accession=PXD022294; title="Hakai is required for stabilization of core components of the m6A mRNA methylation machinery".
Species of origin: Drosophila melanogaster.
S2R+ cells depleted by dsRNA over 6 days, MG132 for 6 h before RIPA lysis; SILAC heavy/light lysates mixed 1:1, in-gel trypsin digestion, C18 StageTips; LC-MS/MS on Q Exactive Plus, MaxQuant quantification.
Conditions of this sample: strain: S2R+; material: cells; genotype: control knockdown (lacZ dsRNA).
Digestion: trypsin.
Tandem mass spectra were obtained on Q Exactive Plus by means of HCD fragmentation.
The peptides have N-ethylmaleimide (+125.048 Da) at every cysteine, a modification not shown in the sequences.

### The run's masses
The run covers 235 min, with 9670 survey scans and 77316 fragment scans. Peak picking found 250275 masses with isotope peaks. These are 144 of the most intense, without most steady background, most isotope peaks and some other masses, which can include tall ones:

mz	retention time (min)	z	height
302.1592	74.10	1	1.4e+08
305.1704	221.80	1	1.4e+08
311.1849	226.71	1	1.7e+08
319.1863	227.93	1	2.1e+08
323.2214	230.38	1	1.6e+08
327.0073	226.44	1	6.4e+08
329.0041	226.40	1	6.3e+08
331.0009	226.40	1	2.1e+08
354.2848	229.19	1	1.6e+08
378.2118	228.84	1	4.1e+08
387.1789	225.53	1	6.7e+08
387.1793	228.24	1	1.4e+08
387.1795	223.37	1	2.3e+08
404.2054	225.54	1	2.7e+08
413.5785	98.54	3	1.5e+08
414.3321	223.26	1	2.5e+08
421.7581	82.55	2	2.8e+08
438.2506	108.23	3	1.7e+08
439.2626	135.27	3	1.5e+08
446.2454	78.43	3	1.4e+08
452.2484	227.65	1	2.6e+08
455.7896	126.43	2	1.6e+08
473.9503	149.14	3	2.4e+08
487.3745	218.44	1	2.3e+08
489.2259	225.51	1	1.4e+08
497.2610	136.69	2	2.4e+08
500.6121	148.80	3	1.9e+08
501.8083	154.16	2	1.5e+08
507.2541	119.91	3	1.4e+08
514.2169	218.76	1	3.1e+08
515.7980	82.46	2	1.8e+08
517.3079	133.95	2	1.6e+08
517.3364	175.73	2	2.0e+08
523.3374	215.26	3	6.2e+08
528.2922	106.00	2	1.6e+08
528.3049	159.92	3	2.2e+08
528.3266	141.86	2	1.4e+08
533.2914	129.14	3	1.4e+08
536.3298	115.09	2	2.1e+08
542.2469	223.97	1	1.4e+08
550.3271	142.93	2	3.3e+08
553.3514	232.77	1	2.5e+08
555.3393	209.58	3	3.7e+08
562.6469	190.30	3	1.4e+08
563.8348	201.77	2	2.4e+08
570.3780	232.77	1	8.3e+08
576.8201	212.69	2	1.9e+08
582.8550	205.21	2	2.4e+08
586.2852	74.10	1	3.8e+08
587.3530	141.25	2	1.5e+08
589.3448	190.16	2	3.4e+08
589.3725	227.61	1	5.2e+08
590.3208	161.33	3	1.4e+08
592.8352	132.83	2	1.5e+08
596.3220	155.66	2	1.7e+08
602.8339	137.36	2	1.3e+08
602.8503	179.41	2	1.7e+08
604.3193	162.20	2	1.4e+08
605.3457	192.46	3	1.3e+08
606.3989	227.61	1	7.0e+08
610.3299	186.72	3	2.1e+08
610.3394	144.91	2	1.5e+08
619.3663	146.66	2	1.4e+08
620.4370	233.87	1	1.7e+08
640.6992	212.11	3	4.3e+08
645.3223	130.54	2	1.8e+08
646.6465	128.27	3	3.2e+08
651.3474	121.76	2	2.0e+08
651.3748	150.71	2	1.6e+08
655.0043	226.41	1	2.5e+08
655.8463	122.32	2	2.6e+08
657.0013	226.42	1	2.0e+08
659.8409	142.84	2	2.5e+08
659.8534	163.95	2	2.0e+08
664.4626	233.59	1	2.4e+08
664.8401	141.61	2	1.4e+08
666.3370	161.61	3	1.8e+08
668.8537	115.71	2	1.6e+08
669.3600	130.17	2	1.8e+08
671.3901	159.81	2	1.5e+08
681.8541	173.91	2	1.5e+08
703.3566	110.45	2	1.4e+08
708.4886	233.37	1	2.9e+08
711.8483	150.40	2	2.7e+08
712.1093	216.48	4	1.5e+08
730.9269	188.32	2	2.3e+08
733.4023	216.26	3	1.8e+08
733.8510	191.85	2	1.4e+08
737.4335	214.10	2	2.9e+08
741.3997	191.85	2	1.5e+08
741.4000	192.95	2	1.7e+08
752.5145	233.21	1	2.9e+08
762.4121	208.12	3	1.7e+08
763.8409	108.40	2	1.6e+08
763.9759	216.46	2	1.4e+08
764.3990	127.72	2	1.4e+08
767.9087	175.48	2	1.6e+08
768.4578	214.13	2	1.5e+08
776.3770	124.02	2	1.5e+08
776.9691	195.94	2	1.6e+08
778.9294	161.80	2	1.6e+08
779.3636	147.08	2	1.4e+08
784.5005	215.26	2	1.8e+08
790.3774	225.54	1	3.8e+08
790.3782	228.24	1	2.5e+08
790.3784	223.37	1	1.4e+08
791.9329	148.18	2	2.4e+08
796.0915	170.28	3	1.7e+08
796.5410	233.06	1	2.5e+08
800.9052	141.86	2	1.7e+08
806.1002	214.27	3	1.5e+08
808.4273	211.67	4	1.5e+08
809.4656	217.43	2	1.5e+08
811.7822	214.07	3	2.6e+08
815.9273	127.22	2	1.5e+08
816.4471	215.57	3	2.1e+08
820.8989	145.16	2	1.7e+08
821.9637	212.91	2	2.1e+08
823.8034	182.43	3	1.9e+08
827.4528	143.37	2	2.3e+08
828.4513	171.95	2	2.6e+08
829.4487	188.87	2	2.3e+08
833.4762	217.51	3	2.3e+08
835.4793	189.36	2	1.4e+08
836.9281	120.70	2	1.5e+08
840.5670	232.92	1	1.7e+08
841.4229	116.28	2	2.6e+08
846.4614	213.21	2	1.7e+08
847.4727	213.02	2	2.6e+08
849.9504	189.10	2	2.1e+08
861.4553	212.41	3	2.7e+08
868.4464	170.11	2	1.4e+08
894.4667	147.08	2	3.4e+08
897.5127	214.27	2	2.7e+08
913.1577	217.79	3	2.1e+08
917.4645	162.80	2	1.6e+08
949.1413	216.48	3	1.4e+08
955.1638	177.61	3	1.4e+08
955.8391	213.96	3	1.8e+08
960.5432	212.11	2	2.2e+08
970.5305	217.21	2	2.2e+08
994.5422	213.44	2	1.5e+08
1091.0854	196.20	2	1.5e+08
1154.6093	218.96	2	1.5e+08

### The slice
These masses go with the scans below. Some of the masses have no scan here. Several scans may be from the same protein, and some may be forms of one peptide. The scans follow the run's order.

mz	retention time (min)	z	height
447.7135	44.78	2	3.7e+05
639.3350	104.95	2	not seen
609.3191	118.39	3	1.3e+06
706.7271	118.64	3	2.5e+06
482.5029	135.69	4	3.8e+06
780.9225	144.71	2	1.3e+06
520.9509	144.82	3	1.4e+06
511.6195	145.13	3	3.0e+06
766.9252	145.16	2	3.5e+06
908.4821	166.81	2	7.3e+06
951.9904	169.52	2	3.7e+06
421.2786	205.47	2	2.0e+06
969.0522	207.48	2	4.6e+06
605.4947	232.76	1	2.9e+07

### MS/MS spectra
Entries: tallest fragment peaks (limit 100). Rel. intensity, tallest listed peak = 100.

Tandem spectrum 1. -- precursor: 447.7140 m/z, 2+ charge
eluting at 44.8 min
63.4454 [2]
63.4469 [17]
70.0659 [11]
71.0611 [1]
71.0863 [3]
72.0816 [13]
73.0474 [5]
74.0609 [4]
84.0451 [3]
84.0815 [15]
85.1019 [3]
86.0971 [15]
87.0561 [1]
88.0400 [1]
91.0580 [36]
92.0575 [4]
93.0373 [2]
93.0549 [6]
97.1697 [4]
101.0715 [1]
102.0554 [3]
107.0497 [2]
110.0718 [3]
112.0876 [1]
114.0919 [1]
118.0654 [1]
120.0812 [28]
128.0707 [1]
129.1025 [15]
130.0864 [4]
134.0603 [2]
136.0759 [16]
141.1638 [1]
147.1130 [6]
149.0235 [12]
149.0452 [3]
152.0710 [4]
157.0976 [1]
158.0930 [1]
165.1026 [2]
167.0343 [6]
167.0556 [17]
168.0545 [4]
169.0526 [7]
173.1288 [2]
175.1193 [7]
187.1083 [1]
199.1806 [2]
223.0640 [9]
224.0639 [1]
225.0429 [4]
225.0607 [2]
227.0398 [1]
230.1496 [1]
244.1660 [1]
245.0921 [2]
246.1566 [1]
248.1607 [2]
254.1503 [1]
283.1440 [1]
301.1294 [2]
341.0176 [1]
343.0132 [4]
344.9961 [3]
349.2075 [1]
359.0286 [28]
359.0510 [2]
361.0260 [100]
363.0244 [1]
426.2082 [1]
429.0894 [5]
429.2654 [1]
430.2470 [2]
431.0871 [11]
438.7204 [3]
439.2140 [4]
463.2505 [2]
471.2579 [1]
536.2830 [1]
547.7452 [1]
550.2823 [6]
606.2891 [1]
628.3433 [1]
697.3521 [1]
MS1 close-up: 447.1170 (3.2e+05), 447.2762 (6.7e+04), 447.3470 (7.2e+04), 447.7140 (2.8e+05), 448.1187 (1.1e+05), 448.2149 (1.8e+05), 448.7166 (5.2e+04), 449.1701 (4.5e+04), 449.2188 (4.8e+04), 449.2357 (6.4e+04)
Match: unassigned

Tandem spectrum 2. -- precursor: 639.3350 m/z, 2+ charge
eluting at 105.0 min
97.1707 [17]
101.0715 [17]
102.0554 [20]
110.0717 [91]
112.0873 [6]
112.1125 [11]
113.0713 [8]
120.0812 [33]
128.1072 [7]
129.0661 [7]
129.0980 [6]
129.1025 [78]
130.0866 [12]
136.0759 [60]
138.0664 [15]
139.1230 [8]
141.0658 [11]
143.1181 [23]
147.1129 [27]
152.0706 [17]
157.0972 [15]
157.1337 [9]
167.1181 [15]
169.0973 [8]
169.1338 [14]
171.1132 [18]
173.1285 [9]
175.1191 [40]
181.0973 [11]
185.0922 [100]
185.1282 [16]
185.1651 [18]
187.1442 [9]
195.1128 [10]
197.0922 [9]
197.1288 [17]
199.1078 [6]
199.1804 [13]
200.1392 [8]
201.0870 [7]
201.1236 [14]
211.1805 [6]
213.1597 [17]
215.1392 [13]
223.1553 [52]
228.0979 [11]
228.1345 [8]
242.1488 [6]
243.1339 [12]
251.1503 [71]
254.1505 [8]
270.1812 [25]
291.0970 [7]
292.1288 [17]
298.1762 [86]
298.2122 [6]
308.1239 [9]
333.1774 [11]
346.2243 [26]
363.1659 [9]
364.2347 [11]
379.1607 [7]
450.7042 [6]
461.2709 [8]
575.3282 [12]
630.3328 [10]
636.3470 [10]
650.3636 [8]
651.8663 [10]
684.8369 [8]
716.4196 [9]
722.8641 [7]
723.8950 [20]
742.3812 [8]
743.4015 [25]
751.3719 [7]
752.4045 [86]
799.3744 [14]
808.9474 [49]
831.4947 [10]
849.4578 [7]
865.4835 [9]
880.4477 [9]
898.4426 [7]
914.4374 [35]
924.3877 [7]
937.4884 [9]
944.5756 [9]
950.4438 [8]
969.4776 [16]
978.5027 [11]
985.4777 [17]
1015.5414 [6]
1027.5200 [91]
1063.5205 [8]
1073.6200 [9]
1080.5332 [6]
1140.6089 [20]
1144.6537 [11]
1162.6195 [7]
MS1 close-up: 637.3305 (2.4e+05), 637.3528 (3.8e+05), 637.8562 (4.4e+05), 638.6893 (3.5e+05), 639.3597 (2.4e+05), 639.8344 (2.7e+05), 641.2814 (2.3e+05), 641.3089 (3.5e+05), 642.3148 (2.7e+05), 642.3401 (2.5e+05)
Match: HLLYDVYQAR
Estimated confidence: 0.99
Peak identities:
| m/z | ion |
|---|---|
| 110.07 | H immonium |
| 1027.52 | y8 |
| 251.15 | b2 |
| 136.08 | Y immonium |
| 223.16 | a2 |
| 175.12 | y1 |
| 914.44 | y7 |
| 346.22 | b3-H2O |
| 1140.61 | y9 |
| 101.07 | Q immonium |
| 364.23 | b3 |
| 636.35 | y5 |
| 630.33 | precursor-H2O++ |
| 363.17 | int. YQA |
| 751.37 | y6 |
| 112.09 | R-NH3 immonium |

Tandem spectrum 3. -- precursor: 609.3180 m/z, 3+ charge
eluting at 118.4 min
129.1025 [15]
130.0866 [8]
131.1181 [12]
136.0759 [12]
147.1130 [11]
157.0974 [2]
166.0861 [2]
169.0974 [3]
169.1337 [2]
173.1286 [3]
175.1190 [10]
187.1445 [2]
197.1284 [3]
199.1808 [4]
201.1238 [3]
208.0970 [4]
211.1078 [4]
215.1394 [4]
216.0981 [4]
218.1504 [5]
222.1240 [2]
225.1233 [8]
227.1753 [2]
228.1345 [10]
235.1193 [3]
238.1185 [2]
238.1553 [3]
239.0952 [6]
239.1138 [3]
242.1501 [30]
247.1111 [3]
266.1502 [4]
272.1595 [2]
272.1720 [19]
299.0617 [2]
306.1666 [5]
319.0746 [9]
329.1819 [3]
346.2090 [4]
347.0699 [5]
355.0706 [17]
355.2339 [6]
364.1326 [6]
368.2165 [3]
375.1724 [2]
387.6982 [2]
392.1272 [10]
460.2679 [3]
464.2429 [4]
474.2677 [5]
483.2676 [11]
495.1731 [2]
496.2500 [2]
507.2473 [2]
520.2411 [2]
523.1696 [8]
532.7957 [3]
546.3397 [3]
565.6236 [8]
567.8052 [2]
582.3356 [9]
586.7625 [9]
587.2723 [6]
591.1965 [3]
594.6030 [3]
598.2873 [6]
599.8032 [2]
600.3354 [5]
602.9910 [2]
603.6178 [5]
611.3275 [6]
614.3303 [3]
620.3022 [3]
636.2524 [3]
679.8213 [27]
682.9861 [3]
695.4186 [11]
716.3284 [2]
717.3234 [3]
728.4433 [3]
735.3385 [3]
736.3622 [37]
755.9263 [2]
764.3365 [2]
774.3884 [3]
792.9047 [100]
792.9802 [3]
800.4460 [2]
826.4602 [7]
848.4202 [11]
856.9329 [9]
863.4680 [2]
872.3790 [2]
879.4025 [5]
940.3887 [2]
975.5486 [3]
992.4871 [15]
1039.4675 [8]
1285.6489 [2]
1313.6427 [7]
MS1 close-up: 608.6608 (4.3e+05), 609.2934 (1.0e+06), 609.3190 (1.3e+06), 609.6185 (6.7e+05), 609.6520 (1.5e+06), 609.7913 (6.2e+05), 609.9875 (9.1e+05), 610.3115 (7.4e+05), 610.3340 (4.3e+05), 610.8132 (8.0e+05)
Match: IQLLYRPPEEGEEPR
Estimated confidence: 0.99
Peak identities:
| m/z | ion |
|---|---|
| 792.90 | y13++ |
| 736.36 | y12++ |
| 242.15 | b2 |
| 679.82 | y11++ |
| 272.17 | y2 |
| 136.08 | Y immonium |
| 848.42 | y14-NH3++ |
| 175.12 | y1 |
| 856.93 | y14++ |
| 225.12 | b2-NH3 |
| 1039.47 | y9 |
| 598.29 | y10++ |
| 355.23 | b3 |
| 587.27 | y5 |
| 199.18 | int. LL-CO |
| 546.34 | int. LLYR |
| 520.24 | y9++ |
| 227.18 | int. LL |
| 716.33 | y6 |

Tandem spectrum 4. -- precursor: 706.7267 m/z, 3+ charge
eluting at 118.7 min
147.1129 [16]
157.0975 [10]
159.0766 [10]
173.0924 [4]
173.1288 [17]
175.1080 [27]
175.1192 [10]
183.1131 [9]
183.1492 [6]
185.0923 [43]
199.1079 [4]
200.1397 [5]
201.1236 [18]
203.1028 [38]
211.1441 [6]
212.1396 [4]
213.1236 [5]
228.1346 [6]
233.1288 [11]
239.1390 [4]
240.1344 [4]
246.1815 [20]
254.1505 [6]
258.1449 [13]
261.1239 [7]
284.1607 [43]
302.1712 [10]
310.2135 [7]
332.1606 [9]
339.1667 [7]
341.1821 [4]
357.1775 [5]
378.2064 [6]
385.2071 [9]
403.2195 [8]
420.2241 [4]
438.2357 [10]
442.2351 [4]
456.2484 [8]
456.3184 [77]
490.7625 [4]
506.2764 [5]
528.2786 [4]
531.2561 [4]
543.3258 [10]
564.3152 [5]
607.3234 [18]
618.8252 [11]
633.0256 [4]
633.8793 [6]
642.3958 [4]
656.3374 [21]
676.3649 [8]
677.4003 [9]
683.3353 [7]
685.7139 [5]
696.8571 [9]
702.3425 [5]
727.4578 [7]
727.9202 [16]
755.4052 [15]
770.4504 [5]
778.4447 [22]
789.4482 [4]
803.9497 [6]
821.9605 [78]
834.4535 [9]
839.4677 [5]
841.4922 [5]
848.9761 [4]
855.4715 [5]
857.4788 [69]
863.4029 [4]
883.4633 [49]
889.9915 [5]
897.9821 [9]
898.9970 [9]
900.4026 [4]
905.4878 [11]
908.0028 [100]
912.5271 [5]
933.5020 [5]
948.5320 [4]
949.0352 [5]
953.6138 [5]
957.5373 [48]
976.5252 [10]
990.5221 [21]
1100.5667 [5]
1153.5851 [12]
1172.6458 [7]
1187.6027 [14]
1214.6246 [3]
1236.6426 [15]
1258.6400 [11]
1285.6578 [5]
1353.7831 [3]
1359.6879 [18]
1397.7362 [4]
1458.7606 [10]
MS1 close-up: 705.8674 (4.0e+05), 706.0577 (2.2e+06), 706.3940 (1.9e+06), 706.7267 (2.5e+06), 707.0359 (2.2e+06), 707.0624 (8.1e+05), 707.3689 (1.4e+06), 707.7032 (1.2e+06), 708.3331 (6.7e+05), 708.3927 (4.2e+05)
Match: no peptide assigned
Some peaks fit a peptide that may have been co-isolated: RIEEQVQPYAAQVTLAM[Oxidation]R/3 at m/z 707.04, with y1 175.12, y4 506.28, b4 528.28, y5 607.32, b5 656.34, b6 755.41, y7 834.45, b7 883.46, y8 905.49, y9 976.53, b10 1214.62, y11 1236.64, b11 1285.66

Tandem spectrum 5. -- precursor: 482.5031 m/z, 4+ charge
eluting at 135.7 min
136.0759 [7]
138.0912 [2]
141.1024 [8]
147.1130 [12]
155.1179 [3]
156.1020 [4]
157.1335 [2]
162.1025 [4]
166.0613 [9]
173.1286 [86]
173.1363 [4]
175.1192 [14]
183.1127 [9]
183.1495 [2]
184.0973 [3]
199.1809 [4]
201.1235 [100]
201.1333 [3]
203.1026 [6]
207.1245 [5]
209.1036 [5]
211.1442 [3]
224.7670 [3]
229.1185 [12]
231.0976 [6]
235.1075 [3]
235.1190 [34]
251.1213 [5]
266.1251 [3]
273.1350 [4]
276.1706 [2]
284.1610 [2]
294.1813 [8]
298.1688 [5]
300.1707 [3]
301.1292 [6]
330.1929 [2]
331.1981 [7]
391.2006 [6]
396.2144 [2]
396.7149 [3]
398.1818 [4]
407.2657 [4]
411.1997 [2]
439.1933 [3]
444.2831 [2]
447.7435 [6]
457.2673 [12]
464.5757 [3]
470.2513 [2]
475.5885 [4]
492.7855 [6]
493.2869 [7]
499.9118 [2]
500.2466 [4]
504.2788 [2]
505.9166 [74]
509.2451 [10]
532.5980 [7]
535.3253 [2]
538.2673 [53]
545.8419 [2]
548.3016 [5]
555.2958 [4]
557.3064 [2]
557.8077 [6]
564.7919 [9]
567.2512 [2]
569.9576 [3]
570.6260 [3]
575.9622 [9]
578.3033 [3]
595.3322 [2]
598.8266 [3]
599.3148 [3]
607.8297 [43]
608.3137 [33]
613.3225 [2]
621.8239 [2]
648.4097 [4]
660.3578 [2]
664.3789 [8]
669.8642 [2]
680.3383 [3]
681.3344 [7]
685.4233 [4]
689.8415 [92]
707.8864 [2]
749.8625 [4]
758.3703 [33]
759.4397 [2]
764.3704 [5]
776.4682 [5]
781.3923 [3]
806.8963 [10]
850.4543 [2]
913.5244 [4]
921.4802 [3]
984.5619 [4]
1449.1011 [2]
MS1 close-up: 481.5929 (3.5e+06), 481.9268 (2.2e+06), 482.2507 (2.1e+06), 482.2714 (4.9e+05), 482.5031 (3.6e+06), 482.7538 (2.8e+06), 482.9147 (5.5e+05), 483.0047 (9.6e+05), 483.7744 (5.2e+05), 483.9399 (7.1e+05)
Match: SLIPHYSSFIGETYRR with an M+1 precursor
Estimated confidence: 0.99
Peak identities:
| m/z | ion |
|---|---|
| 201.12 | b2 |
| 689.84 | y11++ |
| 173.13 | a2 |
| 505.92 | y12+++ |
| 538.27 | y13+++ |
| 235.12 | int. PH |
| 758.37 | y12++ |
| 608.31 | y10++ |
| 175.12 | y1 |
| 806.90 | y13++ |
| 564.79 | y9++ |
| 183.11 | b2-H2O |
| 575.96 | y14+++ |
| 136.08 | Y immonium |
| 681.33 | y11-NH3++ |
| 203.10 | int. ET-CO |
| 447.74 | y7++ |
| 231.10 | int. ET |
| 301.13 | int. HY |
| 391.20 | y6++ |
| 764.37 | y6-NH3 |
| 298.17 | y4++ |
| 207.12 | int. PH-CO |
| 273.14 | int. HY-CO |
| 749.86 | y12-NH3++ |
| 398.18 | int. PHY |
| 578.30 | y4-NH3 |
| 781.39 | y6 |
| 235.11 | int. SF |
| 211.14 | int. IP |
| 595.33 | y4 |
| 183.15 | int. IP-CO |

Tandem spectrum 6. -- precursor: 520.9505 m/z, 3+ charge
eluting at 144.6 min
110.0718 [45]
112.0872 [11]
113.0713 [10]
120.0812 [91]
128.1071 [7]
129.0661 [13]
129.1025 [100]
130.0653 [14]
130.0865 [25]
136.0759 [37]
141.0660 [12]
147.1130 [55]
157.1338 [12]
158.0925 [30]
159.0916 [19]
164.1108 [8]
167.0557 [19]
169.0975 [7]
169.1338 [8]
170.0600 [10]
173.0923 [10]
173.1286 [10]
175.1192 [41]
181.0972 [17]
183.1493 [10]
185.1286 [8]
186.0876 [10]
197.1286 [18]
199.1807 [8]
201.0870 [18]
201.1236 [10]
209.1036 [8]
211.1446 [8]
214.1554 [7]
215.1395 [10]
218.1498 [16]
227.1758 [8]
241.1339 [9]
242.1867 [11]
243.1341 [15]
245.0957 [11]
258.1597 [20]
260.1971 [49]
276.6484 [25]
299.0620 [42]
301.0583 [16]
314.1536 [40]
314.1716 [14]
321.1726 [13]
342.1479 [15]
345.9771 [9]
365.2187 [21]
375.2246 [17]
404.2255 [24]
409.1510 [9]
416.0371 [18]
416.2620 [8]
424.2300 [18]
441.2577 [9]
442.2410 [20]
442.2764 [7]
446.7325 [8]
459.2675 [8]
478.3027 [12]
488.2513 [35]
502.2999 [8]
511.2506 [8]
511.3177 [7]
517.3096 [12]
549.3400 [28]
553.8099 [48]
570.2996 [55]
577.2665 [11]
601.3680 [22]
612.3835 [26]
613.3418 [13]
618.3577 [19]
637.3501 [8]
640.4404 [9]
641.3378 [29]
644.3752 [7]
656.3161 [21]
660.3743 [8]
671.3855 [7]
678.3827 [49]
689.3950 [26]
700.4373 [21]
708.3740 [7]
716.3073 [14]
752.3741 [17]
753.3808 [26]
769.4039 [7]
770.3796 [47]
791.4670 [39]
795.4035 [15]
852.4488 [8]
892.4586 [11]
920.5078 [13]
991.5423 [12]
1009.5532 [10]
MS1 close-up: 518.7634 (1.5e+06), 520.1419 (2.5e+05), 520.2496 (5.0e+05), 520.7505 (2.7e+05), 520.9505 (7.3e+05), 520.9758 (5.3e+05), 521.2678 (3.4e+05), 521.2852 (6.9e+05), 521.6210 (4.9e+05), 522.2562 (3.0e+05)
Match: RTPSQAELEALFAK
Estimated confidence: 0.99
Peak identities:
| m/z | ion |
|---|---|
| 129.10 | y1-H2O |
| 120.08 | F immonium |
| 570.30 | b5 |
| 147.11 | y1 |
| 678.38 | y6 |
| 770.38 | b7 |
| 791.47 | y7 |
| 641.34 | b6 |
| 549.34 | y5 |
| 276.65 | b5-H2O++ |
| 130.09 | y1-NH3 |
| 365.22 | y3 |
| 442.24 | b4 |
| 258.16 | b2 |
| 424.23 | b4-H2O |
| 752.37 | b7-H2O |
| 218.15 | y2 |
| 314.17 | int. AEL |
| 613.34 | a6 |
| 920.51 | y8 |
| 321.17 | b6++ |
| 991.54 | y9 |
| 478.30 | y4 |
| 112.09 | R-NH3 immonium |
| 201.12 | y2-NH3 |
| 660.37 | y6-H2O |

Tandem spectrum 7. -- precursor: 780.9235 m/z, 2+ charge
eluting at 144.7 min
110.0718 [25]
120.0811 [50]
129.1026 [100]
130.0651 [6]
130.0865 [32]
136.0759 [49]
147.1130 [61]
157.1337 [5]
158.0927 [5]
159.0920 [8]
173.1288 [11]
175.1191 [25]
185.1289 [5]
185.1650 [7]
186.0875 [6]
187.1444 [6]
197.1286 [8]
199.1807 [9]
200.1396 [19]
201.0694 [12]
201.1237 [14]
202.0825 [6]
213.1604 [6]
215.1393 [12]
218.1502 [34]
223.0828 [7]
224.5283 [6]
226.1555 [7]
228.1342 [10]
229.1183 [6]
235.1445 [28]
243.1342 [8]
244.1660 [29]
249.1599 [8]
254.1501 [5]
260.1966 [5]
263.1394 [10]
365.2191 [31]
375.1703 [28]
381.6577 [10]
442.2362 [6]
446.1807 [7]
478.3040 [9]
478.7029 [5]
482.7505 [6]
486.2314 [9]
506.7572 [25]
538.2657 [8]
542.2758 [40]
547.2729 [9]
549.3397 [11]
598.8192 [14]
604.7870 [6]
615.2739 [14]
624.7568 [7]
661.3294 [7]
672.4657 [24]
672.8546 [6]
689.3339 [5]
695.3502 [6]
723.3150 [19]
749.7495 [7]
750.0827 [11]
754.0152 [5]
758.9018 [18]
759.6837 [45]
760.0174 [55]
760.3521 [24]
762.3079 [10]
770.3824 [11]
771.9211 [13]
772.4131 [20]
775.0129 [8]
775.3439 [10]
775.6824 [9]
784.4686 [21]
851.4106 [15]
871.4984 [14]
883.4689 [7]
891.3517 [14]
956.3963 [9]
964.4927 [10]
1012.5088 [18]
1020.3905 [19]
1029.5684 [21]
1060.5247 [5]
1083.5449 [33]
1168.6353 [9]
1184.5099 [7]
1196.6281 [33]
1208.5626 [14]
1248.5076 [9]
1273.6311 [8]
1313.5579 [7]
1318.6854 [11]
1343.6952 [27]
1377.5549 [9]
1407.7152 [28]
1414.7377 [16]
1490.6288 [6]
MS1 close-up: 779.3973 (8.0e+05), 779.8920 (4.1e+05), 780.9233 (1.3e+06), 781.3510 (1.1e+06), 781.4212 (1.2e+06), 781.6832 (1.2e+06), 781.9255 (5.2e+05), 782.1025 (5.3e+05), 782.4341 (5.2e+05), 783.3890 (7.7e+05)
The same neutral mass as scan 6, in a different charge state and at about the same time. Shared peaks include that scan's b7, y1, y2, y3, y4 and y5.
Match: RTPSQAELEALFAK
Estimated confidence: 0.99
Peak identities:
| m/z | ion |
|---|---|
| 129.10 | y1-H2O |
| 147.11 | y1 |
| 120.08 | F immonium |
| 542.28 | b10++ |
| 218.15 | y2 |
| 1083.54 | b10 |
| 1196.63 | b11 |
| 130.09 | y1-NH3 |
| 365.22 | y3 |
| 1343.70 | b12 |
| 506.76 | b9++ |
| 772.41 | precursor-NH3++ |
| 200.14 | y2-H2O |
| 1012.51 | b9 |
| 1414.74 | b13 |
| 598.82 | b11++ |
| 201.12 | y2-NH3 |
| 771.92 | precursor-H2O++ |
| 770.38 | b7 |
| 549.34 | y5 |
| 1168.64 | a11 |
| 478.30 | y4 |
| 883.47 | b8 |

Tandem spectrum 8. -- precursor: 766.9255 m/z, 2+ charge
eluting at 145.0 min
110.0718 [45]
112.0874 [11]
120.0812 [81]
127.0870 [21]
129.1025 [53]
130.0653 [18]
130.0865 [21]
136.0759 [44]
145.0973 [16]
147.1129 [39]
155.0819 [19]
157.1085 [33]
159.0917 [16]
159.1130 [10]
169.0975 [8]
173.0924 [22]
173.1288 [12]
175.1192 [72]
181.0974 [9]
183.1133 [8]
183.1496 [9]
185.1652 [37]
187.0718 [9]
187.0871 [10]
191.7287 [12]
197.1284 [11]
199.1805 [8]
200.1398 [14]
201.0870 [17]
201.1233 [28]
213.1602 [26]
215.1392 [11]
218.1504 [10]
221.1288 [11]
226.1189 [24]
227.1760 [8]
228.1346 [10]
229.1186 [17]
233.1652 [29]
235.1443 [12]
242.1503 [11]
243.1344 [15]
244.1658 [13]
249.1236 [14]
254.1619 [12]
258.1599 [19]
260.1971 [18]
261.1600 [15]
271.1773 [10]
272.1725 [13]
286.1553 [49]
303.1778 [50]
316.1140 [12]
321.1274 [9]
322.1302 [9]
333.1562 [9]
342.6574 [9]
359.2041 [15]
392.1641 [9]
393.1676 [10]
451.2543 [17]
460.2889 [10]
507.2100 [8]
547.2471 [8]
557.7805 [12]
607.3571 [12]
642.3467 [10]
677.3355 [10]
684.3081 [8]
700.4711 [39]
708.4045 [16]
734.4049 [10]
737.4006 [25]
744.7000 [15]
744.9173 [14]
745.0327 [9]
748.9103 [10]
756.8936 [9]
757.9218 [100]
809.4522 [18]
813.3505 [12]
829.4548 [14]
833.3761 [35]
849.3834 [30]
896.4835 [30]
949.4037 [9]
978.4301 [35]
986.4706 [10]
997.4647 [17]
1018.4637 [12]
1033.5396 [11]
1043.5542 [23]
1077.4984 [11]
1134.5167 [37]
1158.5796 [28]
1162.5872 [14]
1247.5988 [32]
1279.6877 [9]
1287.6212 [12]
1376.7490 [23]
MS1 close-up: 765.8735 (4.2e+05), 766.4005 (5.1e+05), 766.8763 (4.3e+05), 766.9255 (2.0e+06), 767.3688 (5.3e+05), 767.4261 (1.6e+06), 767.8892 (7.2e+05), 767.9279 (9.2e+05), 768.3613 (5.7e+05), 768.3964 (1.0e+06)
Match: RPYTAEDVVTILR
Estimated confidence: 0.90
Peak identities:
| m/z | ion |
|---|---|
| 757.92 | precursor-H2O++ |
| 175.12 | y1 |
| 136.08 | Y immonium |
| 700.47 | y6 |
| 833.38 | b7 |
| 157.11 | y1-H2O |
| 1376.75 | y12 |
| 557.78 | b10-H2O++ |
| 254.16 | b2 |
| 112.09 | R-NH3 immonium |
| 271.18 | y2-NH3 |
| 1279.69 | y11 |

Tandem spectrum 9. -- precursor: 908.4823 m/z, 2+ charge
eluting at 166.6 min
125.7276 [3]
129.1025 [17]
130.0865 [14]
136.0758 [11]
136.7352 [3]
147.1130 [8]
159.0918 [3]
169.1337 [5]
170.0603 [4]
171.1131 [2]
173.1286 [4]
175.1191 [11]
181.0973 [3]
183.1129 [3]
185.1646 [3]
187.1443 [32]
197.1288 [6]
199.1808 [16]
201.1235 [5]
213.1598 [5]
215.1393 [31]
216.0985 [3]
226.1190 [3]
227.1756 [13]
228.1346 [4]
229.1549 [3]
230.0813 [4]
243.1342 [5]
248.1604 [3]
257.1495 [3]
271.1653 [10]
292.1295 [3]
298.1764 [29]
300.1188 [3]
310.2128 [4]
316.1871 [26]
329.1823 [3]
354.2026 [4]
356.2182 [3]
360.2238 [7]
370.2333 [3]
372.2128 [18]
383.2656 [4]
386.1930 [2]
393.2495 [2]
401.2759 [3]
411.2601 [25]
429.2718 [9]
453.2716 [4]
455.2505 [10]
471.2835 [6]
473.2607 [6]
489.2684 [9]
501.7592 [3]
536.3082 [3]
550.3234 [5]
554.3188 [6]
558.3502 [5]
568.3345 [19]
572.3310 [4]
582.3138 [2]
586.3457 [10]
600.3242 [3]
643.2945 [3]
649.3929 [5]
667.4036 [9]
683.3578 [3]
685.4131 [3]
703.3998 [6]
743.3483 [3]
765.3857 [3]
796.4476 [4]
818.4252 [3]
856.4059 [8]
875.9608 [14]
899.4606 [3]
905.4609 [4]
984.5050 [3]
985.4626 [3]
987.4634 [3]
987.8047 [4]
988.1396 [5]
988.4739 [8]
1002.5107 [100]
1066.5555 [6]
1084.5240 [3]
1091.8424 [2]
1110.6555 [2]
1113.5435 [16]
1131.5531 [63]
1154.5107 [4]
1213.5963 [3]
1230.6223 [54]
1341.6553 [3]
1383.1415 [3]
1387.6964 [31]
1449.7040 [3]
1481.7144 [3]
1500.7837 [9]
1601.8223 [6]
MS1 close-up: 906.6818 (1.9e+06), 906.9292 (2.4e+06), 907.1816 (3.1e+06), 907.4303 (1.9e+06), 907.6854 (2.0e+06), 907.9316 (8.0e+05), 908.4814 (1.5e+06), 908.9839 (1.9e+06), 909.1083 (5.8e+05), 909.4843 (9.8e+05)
Match: not identified

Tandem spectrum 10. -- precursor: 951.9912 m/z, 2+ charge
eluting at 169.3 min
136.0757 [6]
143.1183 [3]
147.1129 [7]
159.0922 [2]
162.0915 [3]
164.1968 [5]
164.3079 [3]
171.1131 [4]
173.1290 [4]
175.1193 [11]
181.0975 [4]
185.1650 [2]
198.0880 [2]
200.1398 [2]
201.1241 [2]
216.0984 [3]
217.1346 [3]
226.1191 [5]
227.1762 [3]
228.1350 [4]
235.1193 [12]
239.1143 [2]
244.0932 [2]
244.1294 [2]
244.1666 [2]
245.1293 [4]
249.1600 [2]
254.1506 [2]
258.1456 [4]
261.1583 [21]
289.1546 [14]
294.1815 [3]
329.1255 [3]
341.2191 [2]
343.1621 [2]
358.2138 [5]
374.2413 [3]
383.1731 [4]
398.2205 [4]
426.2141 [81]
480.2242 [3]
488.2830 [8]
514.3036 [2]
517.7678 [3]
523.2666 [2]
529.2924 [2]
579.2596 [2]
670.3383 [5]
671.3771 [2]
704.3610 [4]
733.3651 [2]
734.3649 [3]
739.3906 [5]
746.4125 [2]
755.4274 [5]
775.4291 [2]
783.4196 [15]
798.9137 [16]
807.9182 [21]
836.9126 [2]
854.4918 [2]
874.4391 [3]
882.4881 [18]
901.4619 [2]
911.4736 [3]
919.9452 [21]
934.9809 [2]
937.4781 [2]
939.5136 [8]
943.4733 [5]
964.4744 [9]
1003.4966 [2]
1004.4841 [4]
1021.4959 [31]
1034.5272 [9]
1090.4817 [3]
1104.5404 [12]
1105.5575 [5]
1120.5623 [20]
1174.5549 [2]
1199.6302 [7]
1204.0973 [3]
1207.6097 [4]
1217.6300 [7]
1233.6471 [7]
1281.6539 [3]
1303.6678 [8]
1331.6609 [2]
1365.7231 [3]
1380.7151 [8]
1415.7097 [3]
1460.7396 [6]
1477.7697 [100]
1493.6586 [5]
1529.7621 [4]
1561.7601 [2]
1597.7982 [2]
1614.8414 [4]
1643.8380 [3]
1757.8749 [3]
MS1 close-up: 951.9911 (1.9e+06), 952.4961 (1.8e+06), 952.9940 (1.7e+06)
Match: unassigned

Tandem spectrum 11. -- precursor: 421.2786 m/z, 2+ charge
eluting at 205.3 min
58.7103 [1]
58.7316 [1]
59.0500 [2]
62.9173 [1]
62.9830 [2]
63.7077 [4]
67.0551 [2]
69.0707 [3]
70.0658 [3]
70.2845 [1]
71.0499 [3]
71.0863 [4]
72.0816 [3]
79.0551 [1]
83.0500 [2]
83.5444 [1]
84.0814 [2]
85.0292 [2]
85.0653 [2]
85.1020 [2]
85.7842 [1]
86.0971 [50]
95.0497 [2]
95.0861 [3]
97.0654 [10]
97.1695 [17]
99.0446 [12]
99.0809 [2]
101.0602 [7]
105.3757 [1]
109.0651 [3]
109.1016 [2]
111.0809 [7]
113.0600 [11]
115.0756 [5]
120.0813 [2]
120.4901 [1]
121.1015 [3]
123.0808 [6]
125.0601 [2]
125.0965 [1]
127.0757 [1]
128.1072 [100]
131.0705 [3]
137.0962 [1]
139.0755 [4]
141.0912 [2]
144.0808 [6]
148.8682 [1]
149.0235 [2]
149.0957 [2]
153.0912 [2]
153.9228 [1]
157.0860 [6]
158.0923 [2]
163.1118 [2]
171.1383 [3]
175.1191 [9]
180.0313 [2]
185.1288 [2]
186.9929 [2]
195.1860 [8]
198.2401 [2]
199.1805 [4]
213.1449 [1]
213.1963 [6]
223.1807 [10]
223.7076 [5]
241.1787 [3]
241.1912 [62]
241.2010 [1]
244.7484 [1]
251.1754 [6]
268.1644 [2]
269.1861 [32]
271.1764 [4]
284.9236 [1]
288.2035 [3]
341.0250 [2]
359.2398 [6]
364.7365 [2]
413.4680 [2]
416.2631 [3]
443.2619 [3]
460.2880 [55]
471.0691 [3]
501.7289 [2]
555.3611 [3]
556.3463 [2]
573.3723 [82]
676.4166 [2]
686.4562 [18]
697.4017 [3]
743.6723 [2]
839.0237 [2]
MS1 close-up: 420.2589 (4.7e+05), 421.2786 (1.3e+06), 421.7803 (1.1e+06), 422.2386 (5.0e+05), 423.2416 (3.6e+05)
Match: RRLGALR
Estimated confidence: 0.65
Peak identities:
| m/z | ion |
|---|---|
| 86.10 | L/I immonium |
| 175.12 | y1 |
| 359.24 | y3 |
| 271.18 | y2-NH3 |
| 288.20 | y2 |
| 416.26 | y4 |
| 158.09 | y1-NH3 |

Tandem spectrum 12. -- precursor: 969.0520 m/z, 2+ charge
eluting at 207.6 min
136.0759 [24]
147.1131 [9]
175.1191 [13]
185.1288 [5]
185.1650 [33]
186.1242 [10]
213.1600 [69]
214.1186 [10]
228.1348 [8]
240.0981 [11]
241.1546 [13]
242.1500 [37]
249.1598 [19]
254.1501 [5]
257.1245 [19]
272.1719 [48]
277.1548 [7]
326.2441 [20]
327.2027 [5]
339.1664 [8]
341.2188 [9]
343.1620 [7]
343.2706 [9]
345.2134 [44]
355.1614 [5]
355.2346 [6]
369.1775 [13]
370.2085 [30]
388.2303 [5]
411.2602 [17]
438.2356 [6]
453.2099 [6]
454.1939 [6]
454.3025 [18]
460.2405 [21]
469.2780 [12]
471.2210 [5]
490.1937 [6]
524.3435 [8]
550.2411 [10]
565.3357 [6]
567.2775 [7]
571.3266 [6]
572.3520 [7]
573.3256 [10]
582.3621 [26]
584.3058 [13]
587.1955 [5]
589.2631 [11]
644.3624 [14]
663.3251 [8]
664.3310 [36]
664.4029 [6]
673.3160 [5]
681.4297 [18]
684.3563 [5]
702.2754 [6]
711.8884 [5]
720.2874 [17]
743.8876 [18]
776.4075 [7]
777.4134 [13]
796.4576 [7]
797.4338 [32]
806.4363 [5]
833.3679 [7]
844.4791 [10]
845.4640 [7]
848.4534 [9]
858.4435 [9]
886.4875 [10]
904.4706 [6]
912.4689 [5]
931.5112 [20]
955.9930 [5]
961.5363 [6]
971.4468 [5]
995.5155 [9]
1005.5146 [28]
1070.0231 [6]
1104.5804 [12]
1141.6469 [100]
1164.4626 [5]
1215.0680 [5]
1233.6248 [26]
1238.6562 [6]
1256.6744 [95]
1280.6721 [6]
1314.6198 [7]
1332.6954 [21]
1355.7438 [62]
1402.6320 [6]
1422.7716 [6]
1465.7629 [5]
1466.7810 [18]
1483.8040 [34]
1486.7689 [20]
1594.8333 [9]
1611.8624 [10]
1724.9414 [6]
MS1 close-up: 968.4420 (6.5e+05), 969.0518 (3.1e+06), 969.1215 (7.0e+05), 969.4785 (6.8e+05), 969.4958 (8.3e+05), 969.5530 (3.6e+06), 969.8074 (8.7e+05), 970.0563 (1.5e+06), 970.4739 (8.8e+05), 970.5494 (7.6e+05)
Match: no confident match

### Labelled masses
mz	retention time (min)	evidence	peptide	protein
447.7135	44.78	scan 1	not assigned	-
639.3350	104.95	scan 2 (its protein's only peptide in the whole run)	HLLYDVYQAR	yem (rests on one peptide)
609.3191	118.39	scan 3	IQLLYRPPEEGEEPR	bdg
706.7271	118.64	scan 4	not assigned	-
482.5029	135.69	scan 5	SLIPHYSSFIGETYRR with an M+1 precursor	bdg
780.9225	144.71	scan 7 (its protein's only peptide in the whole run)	RTPSQAELEALFAK	Strica (rests on one peptide)
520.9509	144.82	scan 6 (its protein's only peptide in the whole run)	RTPSQAELEALFAK	Strica (rests on one peptide)
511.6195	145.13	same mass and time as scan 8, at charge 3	RPYTAEDVVTILR	bdg
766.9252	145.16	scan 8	RPYTAEDVVTILR	bdg
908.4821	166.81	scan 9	not assigned	-
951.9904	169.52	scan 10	not assigned	-
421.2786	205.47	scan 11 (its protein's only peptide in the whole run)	RRLGALR (uncertain)	okr, if the peptide is right (rests on one peptide)
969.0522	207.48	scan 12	not assigned	-
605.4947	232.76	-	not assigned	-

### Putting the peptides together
- Scans 3, 5 and 8: 3 peptides of Sodium-dependent transporter bedraggled (bdg, Q0E961). These scans cover residues 841-856, 1079-1093 and 1241-1253 of its 1331 residues.